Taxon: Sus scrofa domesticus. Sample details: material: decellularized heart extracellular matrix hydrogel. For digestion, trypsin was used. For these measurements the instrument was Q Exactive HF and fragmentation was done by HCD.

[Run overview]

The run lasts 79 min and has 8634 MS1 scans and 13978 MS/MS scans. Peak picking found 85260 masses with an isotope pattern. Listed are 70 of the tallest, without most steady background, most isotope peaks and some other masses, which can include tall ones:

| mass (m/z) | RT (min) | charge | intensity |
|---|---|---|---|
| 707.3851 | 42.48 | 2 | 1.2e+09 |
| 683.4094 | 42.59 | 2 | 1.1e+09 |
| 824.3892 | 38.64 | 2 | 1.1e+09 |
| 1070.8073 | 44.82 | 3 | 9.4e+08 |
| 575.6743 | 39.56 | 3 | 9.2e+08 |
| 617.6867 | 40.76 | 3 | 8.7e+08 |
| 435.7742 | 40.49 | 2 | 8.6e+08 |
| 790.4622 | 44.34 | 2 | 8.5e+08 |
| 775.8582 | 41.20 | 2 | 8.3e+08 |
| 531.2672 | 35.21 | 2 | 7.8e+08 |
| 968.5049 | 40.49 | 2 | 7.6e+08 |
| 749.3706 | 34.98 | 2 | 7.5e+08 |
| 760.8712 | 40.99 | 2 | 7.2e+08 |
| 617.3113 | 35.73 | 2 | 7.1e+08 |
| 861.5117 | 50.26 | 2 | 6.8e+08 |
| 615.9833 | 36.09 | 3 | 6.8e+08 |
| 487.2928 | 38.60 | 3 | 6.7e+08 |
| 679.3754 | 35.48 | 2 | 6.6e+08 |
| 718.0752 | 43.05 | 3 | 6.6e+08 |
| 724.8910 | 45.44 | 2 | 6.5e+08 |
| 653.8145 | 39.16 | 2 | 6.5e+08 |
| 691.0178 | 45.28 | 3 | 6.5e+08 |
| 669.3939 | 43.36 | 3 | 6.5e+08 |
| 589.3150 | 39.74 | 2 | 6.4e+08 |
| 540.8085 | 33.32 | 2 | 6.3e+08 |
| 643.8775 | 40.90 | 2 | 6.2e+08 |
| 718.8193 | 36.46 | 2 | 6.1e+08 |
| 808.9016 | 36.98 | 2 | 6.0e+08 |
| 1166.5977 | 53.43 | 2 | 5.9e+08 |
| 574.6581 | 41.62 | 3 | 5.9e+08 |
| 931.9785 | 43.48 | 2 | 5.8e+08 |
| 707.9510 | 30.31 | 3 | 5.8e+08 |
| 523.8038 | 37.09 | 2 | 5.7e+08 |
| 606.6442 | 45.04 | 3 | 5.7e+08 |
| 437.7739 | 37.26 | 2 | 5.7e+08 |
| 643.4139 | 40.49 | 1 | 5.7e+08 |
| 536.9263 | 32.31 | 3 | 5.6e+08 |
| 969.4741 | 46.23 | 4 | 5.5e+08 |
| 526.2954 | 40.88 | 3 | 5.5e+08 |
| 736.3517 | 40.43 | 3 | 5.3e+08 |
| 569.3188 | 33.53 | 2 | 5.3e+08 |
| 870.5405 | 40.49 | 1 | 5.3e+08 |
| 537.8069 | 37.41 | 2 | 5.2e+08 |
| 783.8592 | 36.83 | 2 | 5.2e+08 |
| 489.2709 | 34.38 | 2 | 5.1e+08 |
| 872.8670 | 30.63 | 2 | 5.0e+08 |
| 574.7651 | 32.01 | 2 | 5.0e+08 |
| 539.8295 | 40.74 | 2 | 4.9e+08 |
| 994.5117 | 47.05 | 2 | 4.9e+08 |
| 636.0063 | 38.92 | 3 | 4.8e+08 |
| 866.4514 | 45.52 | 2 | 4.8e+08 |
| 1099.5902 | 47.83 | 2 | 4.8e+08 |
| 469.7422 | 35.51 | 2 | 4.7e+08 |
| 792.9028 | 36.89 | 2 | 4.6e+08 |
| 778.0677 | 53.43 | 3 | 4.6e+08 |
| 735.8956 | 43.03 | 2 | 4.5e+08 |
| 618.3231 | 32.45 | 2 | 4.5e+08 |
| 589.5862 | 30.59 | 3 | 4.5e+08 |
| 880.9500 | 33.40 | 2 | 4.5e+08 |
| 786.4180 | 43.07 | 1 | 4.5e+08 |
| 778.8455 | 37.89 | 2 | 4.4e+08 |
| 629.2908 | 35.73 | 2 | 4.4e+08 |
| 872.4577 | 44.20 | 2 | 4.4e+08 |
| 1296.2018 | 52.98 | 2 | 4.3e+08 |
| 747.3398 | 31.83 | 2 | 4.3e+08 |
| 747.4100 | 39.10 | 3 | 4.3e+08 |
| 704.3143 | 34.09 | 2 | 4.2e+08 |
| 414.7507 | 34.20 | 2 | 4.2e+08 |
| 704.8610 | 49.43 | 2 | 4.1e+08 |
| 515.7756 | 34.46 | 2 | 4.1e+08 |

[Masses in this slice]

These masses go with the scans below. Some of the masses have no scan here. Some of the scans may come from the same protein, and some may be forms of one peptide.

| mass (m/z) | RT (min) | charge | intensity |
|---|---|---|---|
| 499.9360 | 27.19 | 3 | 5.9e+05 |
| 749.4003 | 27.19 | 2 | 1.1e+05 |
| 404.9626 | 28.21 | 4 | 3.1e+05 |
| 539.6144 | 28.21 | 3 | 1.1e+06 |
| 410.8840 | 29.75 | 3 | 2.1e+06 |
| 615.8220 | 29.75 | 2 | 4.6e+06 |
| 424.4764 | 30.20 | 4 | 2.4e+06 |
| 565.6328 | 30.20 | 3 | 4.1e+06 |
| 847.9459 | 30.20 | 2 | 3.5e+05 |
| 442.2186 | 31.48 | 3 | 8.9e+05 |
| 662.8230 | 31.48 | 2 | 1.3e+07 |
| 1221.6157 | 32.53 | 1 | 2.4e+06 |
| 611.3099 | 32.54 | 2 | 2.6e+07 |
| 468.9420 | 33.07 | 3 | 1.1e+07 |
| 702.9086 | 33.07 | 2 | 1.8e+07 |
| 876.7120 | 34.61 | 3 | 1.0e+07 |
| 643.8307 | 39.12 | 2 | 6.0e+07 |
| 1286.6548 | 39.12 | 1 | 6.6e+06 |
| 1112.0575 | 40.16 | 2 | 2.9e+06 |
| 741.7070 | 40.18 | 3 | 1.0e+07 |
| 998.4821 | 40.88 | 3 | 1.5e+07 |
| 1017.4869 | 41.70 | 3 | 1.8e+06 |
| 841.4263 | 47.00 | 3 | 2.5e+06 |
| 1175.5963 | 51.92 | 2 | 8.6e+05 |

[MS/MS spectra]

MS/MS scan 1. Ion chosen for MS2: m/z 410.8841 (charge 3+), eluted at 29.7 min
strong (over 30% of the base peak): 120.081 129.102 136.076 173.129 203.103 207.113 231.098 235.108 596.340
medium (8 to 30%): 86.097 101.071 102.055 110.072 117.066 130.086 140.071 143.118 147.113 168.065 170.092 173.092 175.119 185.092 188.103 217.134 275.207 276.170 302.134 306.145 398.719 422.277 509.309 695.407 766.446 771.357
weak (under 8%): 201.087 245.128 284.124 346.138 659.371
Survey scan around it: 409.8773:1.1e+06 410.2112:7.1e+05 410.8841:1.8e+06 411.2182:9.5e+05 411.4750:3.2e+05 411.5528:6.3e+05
Top hit: TEAYAVSSFKK - almost certain, 99%
Protein: Titin (A0A8D0P1X1)
Annotated peaks:
102.06,immonium E
120.08,immonium F
129.10,y1-H2O+
130.09,y1-NH3+
136.08,immonium Y
147.11,y1+
173.09,EA-CO internal
201.09,EA internal
203.10,a2+
207.11,AY-CO internal
231.10,b2+
235.11,AY internal
275.21,y2+
276.17,FK internal
284.12,b3-H2O+
302.13,b3+
306.15,AYA internal
422.28,y3+
509.31,y4+
596.34,y5+
695.41,y6+
766.45,y7+

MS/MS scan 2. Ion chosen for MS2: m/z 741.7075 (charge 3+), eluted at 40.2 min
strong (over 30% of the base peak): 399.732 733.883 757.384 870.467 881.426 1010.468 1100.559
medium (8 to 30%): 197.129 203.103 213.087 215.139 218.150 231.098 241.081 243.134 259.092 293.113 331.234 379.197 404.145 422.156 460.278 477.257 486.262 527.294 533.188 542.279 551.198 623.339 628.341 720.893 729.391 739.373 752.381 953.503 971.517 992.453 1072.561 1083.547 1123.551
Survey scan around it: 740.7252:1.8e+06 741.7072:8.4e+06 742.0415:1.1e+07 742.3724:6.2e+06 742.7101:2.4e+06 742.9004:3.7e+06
Top hit: QREITEITEIEEEYEIAK - almost certain, 98%
Protein: Titin (A0A8D0P1X1)
Annotated peaks:
197.13,IT-H2O internal
203.10,TE-CO internal
213.09,TE-H2O internal
215.14,IT internal
218.15,y2+
231.10,TE internal
241.08,EE-H2O internal
243.13,EI internal
259.09,EE internal
293.11,EY internal
331.23,y3+
379.20,b6++
404.15,EEY-H2O internal
422.16,EEY internal
460.28,y4+
477.26,b8-H2O++
486.26,b8++
527.29,b4+
551.20,EEEY internal
623.34,y5+
628.34,b5+
729.39,a6+
739.37,b6-H2O+
752.38,y6+
757.38,b6+
870.47,b7+
881.43,y7+
953.50,b8-H2O+
971.52,b8+
992.45,y8-H2O+
1010.47,y8+
1072.56,a9+
1100.56,b9+
1123.55,y9+

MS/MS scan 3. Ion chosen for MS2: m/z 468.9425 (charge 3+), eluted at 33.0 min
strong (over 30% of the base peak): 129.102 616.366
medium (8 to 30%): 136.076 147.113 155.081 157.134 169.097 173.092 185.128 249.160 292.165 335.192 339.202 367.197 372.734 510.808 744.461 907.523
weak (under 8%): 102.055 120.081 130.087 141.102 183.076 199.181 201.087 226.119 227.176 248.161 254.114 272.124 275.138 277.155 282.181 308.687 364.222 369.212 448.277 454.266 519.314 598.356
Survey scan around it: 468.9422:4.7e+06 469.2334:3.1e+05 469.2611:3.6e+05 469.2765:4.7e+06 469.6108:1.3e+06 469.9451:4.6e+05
Top hit: EAAILYKPAISTK - almost certain, 99%
Protein: Titin (A0A8D0P1X1)
Annotated peaks:
102.06,a1+
129.10,y1-H2O+
130.09,y1-NH3+
136.08,immonium Y
141.10,PA-CO internal
147.11,y1+
157.13,AI-CO internal
169.10,PA internal
173.09,a2+
183.08,b2-H2O+
185.13,AI internal
199.18,IL-CO internal
201.09,b2+
227.18,IL internal
248.16,y2+
249.16,LY-CO internal
254.11,b3-H2O+
272.12,b3+
277.16,LY internal
282.18,PAI internal
292.17,YK internal
308.69,y6++
335.19,y3+
364.22,y7-NH3++
367.20,b4-H2O+
369.21,PAIS internal
372.73,y7++
448.28,y4+
454.27,y8++
510.81,y9++
519.31,y5+
598.36,y6-H2O+
616.37,y6+
744.46,y7+
907.52,y8+

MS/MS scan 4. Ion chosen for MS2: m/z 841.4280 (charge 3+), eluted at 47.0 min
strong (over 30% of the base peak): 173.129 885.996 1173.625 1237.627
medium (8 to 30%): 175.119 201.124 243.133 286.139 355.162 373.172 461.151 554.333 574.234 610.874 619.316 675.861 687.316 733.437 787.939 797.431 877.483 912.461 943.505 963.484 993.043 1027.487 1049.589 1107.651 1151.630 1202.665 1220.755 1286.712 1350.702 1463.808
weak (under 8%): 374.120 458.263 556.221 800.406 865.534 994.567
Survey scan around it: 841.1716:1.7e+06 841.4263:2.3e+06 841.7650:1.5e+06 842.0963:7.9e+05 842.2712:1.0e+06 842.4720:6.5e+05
Top hit: SLGDISDEELLLPIDDYLAM[Oxidation]KR - highly likely, 90%
Protein: Titin (A0A8D0P1X1)
Annotated peaks:
173.13,a2+
175.12,y1+
201.12,b2+
243.13,EL internal
286.14,LGD internal
355.16,b4-H2O+
373.17,b4+
374.12,DEE internal
461.15,SDEE internal
619.32,y10++
675.86,y11++
733.44,y6-CH4SO+
797.43,y6+
912.46,y7+
963.48,y8-CH4SO+
1027.49,y8+
1173.63,y10-CH4SO+
1237.63,y10+
1286.71,y11-CH4SO+
1350.70,y11+

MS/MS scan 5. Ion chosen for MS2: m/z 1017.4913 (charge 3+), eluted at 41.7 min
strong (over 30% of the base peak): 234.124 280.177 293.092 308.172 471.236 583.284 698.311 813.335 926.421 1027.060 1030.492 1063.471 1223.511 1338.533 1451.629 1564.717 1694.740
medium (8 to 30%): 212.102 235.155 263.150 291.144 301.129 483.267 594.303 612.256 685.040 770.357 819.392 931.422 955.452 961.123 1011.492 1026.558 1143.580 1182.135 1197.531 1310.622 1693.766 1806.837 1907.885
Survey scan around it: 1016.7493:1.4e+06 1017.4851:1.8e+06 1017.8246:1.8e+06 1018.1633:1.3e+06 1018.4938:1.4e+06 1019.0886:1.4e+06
Top hit: [Carbamidomethyl]-IHYTNTSGVLTLEILDC[Carbamidomethyl]HIDDSGTYR - about even, 55%; or IH[Carbamidomethyl]YTNTSGVLTLEILDC[Carbamidomethyl]HIDDSGTYR - less likely, 20%
Positional isomers that this scan does not fully resolve.
Protein: Titin (A0A8D0P1X1), if the peptide is right
Annotated peaks, taking the likeliest candidate:
280.18,a2+
301.13,HY internal
308.17,b2+
471.24,b3+
583.28,y5+
612.26,y10++
698.31,y6+
770.36,b6-NH3+
813.34,y7+
926.42,y8+
931.42,b8+
1011.49,precursor-H2O+++
1030.49,b9+
1063.47,y9+
1143.58,b10+
1223.51,y10+
1338.53,y11+
1451.63,y12+
1564.72,y13+
1693.77,y14+
1806.84,y15+
1907.89,y16+

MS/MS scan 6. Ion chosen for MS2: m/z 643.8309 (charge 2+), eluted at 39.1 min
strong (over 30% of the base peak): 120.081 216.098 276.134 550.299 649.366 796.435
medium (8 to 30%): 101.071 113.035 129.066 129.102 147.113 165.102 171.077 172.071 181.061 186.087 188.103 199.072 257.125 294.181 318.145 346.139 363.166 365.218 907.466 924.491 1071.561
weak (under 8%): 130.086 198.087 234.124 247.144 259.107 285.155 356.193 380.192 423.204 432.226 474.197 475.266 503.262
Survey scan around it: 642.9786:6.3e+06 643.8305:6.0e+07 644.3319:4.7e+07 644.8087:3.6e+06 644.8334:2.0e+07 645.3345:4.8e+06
Top hit: TNFQFVGQAFK - almost certain, 99%
Protein: Titin (A0A8D0P1X1)
Annotated peaks:
101.07,immonium Q
120.08,immonium F
129.10,y1-H2O+
130.09,y1-NH3+
147.11,y1+
186.09,GQ internal
188.10,a2+
198.09,b2-H2O+
199.07,b2-NH3+
216.10,b2+
247.14,FV internal
257.13,GQA internal
276.13,FQ internal
285.16,VGQ internal
294.18,y2+
346.14,b3-NH3+
356.19,VGQA internal
363.17,b3+
365.22,y3+
423.20,FQF internal
432.23,QFVG internal
474.20,b4-NH3+
475.27,y4-H2O+
550.30,y5+
649.37,y6+
796.44,y7+
907.47,y8-NH3+
924.49,y8+
1071.56,y9+

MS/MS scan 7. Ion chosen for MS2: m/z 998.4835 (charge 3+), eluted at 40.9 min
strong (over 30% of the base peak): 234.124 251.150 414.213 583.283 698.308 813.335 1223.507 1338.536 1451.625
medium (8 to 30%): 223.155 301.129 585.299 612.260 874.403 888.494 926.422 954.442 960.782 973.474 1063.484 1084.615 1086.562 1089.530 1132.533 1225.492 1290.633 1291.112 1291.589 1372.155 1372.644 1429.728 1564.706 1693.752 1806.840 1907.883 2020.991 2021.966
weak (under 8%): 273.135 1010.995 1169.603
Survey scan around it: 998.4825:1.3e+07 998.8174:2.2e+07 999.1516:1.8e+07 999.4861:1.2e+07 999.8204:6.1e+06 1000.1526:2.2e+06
Top hit: IHYTNTSGVLTLEILDC[Carbamidomethyl]HIDDSGTYR - almost certain, 99%
Protein: Titin (A0A8D0P1X1)
Annotated peaks:
223.16,a2+
251.15,b2+
273.14,HY-CO internal
301.13,HY internal
414.21,b3+
583.28,y5+
585.30,b11-H2O++
612.26,y10++
698.31,y6+
813.34,y7+
874.40,b8+
926.42,y8+
954.44,y16++
960.78,y25+++
973.47,b9+
1011.00,y17++
1063.48,y9+
1086.56,b10+
1132.53,y20++
1169.60,b11-H2O+
1223.51,y10+
1290.63,y23++
1338.54,y11+
1372.16,y24++
1429.73,b13+
1451.63,y12+
1564.71,y13+
1693.75,y14+
1806.84,y15+
1907.88,y16+
2020.99,y17+

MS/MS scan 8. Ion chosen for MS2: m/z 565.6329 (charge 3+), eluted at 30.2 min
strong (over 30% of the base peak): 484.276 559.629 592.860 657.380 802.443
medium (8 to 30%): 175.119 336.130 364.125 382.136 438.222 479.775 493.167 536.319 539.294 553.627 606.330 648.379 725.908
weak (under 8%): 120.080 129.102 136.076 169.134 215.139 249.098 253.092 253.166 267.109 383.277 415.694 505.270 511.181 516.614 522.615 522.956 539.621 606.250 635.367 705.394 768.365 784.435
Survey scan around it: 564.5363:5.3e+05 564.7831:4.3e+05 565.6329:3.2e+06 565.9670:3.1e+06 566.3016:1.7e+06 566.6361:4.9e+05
Top hit: EDHELLRPVTTTQR - almost certain, 99%
Protein: Titin (A0A8D0P1X1)
Annotated peaks:
175.12,y1+
249.10,HE-H2O internal
253.09,DH internal
267.11,HE internal
364.13,b3-H2O+
382.14,b3+
383.28,LLR internal
438.22,b7-H2O++
479.78,y8++
484.28,y12+++
493.17,b4-H2O+
505.27,y4+
511.18,b4+
522.62,y13+++
536.32,y9++
559.63,precursor-H2O+++
592.86,y10++
606.25,b5-H2O+
648.38,y11-H2O++
657.38,y11++
705.39,y6+
725.91,y12++
784.44,y7-H2O+
802.44,y7+

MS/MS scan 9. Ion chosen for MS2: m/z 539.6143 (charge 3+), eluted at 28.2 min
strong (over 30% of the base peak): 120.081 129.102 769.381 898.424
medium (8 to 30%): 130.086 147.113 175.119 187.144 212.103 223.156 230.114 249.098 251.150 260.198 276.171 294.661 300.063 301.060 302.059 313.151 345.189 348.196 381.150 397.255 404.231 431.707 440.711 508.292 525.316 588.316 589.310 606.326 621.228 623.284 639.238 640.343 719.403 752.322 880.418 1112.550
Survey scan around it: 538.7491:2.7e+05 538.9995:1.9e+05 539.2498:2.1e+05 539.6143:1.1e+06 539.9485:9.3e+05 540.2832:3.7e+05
Top hit: FKQTTIEEDQHIK - almost certain, 99%
Protein: Titin (A0A8D0P1X1)
Annotated peaks:
120.08,immonium F
129.10,y1-H2O+
130.09,y1-NH3+
147.11,y1+
212.10,QT-H2O internal
223.16,HI-CO internal
230.11,QT internal
251.15,HI internal
260.20,y2+
276.17,b2+
294.66,b5-H2O++
381.15,DQH internal
397.26,y3+
404.23,b3+
440.71,y7-H2O++
508.29,y4-NH3+
525.32,y4+
588.32,b5-H2O+
606.33,b5+
640.34,y5+
719.40,b6+
769.38,y6+
880.42,y7-H2O+
898.42,y7+
1112.55,y9+

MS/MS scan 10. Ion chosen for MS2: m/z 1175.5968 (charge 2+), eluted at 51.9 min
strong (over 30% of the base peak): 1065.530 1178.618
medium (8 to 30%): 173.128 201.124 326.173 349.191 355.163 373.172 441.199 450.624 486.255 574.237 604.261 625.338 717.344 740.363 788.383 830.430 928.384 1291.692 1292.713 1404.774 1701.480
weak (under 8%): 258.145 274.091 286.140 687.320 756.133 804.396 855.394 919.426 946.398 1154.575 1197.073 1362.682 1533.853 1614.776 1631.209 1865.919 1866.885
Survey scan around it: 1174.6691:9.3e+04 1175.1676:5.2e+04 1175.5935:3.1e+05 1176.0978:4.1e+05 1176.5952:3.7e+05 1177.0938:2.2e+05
Compared with scan 4, this peptide measures about 172.08 Da lighter. Recurring here: that scan's b2+ and b4+. Moved by the same mass: that scan's y6+ to 625.34 (y5+ here), y7+ to 740.36 (y6+ here), y8+ to 855.39 (y7+ here), y10+ to 1065.53 (y9+ here), y11+ to 1178.62 (y10+ here).
Top hit: SLGDISDEELLLPIDDYLAMK - almost certain, 99%
Protein: Titin (A0A8D0P1X1)
Annotated peaks:
173.13,a2+
201.12,b2+
258.15,b3+
286.14,LGD internal
326.17,PID internal
349.19,y3+
355.16,b4-H2O+
373.17,b4+
441.20,PIDD internal
486.26,b5+
604.26,PIDDY internal
625.34,y5+
717.34,PIDDYL internal
740.36,y6+
855.39,y7+
928.38,b9-H2O+
946.40,b9+
1065.53,y9+
1154.58,b11-H2O+
1178.62,y10+
1291.69,y11+
1404.77,y12+

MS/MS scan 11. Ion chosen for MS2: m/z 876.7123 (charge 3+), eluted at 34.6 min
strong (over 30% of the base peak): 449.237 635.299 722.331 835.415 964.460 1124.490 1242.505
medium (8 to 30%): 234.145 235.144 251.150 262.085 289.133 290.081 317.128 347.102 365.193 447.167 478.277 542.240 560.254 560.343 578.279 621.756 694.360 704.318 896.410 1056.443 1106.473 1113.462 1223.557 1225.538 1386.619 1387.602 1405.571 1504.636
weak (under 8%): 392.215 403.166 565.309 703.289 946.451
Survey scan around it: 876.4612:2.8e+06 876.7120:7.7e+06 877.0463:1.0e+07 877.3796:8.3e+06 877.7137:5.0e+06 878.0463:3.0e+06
Top hit: IHNLSESDC[Carbamidomethyl]GEYVC[Carbamidomethyl]EISGEGGTSK - almost certain, 99%
Protein: Titin (A0A8D0P1X1)
Annotated peaks:
234.15,y2+
251.15,b2+
262.09,C[Carbamidomethyl]E-CO internal
290.08,C[Carbamidomethyl]E internal
347.10,C[Carbamidomethyl]GE internal
365.19,b3+
392.22,y4+
403.17,C[Carbamidomethyl]EI internal
449.24,y5+
478.28,b4+
565.31,b5+
578.28,y6+
621.76,b11++
635.30,y7+
703.29,b12++
704.32,y8-H2O+
722.33,y8+
835.42,y9+
896.41,b8+
946.45,y10-H2O+
964.46,y10+
1056.44,b9+
1106.47,y11-H2O+
1113.46,b10+
1124.49,y11+
1223.56,y12+
1242.51,b11+
1386.62,y13+
1405.57,b12+
1504.64,b13+

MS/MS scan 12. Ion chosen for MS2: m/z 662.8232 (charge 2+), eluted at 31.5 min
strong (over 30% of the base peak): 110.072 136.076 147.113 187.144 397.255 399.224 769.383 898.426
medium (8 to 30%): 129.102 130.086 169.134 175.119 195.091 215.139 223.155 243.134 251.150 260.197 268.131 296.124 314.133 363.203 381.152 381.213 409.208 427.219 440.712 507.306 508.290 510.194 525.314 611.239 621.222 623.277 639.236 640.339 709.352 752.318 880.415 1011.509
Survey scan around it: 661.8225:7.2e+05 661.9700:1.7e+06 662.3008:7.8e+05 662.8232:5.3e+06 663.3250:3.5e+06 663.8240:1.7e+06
Against scan 9, the neutral mass is about 292.19 Da lighter. Shared peaks include scan 9's y1+, y2+, y3+, y4+, y5+, y6+ and y7+. Shifted by that mass: that scan's b5+ to 314.13 (b3+ here), b6+ to 427.22 (b4+ here).
Top hit: [Gln->pyro-Glu]-QTTIEEDQHIK - almost certain, 99%
Protein: Titin (A0A8D0P1X1)
Annotated peaks:
110.07,immonium H
129.10,y1-H2O+
130.09,y1-NH3+
147.11,y1+
187.14,TI-CO internal
215.14,TI internal
223.16,HI-CO internal
243.13,IE internal
251.15,HI internal
260.20,y2+
296.12,b3-H2O+
314.13,b3+
381.15,DQH internal
397.26,y3+
399.22,a4+
409.21,b4-H2O+
427.22,b4+
440.71,y7-H2O++
507.31,y4-H2O+
508.29,y4-NH3+
510.19,EDQH internal
525.31,y4+
640.34,y5+
769.38,y6+
880.42,y7-H2O+
898.43,y7+
1011.51,y8+

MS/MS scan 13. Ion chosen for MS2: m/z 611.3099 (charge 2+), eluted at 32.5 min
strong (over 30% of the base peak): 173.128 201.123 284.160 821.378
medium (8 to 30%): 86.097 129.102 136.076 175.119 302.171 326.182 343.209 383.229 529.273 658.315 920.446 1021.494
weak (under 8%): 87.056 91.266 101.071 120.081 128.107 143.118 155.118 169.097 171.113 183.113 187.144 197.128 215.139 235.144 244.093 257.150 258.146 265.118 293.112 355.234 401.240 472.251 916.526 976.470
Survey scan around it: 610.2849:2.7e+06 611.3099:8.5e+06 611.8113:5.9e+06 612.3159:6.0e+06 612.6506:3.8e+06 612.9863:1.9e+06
Top hit: SITVYEGEPAR - almost certain, 99%
Protein: Titin (A0A8D0P1X1)
Annotated peaks:
86.10,immonium L/I
136.08,immonium Y
169.10,PA internal
173.13,a2+
175.12,y1+
183.11,b2-H2O+
187.14,IT-CO internal
197.13,IT-H2O internal
201.12,b2+
215.14,IT internal
265.12,YE-CO internal
284.16,b3-H2O+
293.11,YE internal
302.17,b3+
326.18,y3-NH3+
343.21,y3+
383.23,b4-H2O+
401.24,b4+
472.25,y4+
529.27,y5+
658.32,y6+
821.38,y7+
920.45,y8+
976.47,b9+
1021.49,y9+

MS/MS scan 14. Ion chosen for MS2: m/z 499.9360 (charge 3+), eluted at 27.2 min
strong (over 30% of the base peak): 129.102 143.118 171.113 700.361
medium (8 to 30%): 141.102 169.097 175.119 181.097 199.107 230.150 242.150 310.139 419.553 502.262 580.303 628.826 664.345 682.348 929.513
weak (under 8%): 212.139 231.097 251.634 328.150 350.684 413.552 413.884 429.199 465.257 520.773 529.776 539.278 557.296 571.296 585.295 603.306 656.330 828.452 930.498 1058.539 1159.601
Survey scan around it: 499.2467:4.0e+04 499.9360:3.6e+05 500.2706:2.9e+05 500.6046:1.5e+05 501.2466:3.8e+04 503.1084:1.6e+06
Top hit: AVAPTETKPTPTER - almost certain, 99%
Protein: Titin (A0A8D0P1X1)
Annotated peaks:
141.10,AP-CO internal
143.12,a2+
169.10,AP internal
171.11,b2+
175.12,y1+
181.10,PT-H2O internal
199.11,PT internal
212.14,TK-H2O internal
230.15,TK internal
231.10,TE internal
242.15,b3+
251.63,y4++
310.14,PTE-H2O internal
328.15,PTE internal
350.68,y6++
419.55,y11+++
429.20,PTET internal
465.26,y8++
502.26,y4+
520.77,y9-H2O++
529.78,y9++
557.30,PTETK internal
571.30,y10-H2O++
580.30,y10++
585.30,y5-H2O+
603.31,y5+
628.83,y11++
664.35,y12++
682.35,y6-H2O+
700.36,y6+
828.45,y7+
1058.54,y9+
1159.60,y10+

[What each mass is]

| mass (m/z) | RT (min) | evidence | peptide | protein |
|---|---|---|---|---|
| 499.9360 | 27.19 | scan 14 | AVAPTETKPTPTER | Titin (A0A8D0P1X1) |
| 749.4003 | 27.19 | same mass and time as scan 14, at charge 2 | AVAPTETKPTPTER | Titin (A0A8D0P1X1) |
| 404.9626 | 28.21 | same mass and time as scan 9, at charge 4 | FKQTTIEEDQHIK | Titin (A0A8D0P1X1) |
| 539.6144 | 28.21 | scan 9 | FKQTTIEEDQHIK | Titin (A0A8D0P1X1) |
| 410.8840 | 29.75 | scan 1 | TEAYAVSSFKK | Titin (A0A8D0P1X1) |
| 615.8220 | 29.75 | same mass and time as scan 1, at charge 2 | TEAYAVSSFKK | Titin (A0A8D0P1X1) |
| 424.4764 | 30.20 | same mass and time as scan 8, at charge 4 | EDHELLRPVTTTQR | Titin (A0A8D0P1X1) |
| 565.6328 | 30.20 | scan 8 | EDHELLRPVTTTQR | Titin (A0A8D0P1X1) |
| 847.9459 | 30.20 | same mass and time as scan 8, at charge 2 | EDHELLRPVTTTQR | Titin (A0A8D0P1X1) |
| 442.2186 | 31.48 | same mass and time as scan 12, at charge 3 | [Gln->pyro-Glu]-QTTIEEDQHIK | Titin (A0A8D0P1X1) |
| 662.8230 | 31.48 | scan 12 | [Gln->pyro-Glu]-QTTIEEDQHIK | Titin (A0A8D0P1X1) |
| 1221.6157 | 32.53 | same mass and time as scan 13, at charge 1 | SITVYEGEPAR | Titin (A0A8D0P1X1) |
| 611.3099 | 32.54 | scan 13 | SITVYEGEPAR | Titin (A0A8D0P1X1) |
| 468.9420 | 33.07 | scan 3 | EAAILYKPAISTK | Titin (A0A8D0P1X1) |
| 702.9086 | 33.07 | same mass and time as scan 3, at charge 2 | EAAILYKPAISTK | Titin (A0A8D0P1X1) |
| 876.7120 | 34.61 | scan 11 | IHNLSESDC[Carbamidomethyl]GEYVC[Carbamidomethyl]EISGEGGTSK | Titin (A0A8D0P1X1) |
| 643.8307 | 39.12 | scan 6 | TNFQFVGQAFK | Titin (A0A8D0P1X1) |
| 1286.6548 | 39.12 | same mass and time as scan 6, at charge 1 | TNFQFVGQAFK | Titin (A0A8D0P1X1) |
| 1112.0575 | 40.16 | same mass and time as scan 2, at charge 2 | QREITEITEIEEEYEIAK | Titin (A0A8D0P1X1) |
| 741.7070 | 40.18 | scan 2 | QREITEITEIEEEYEIAK | Titin (A0A8D0P1X1) |
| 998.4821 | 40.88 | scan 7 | IHYTNTSGVLTLEILDC[Carbamidomethyl]HIDDSGTYR | Titin (A0A8D0P1X1) |
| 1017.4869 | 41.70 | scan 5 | [Carbamidomethyl]-IHYTNTSGVLTLEILDC[Carbamidomethyl]HIDDSGTYR (uncertain) | Titin (A0A8D0P1X1), if the peptide is right |
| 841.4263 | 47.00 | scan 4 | SLGDISDEELLLPIDDYLAM[Oxidation]KR | Titin (A0A8D0P1X1) |
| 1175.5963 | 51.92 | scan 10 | SLGDISDEELLLPIDDYLAMK | Titin (A0A8D0P1X1) |

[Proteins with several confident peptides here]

- Scans 1, 2, 3, 4, 6, 7, 8, 9, 10, 11, 12, 13 and 14: 13 peptides of Titin (A0A8D0P1X1). These scans cover residues 25545-25557, 25588-25600, 25694-25715, 25809-25822, 25846-25863, 26028-26053, 26099-26109, 26177-26187, 26305-26318 and 26388-26422 of its 27034 residues. Scan 5 may belong here too.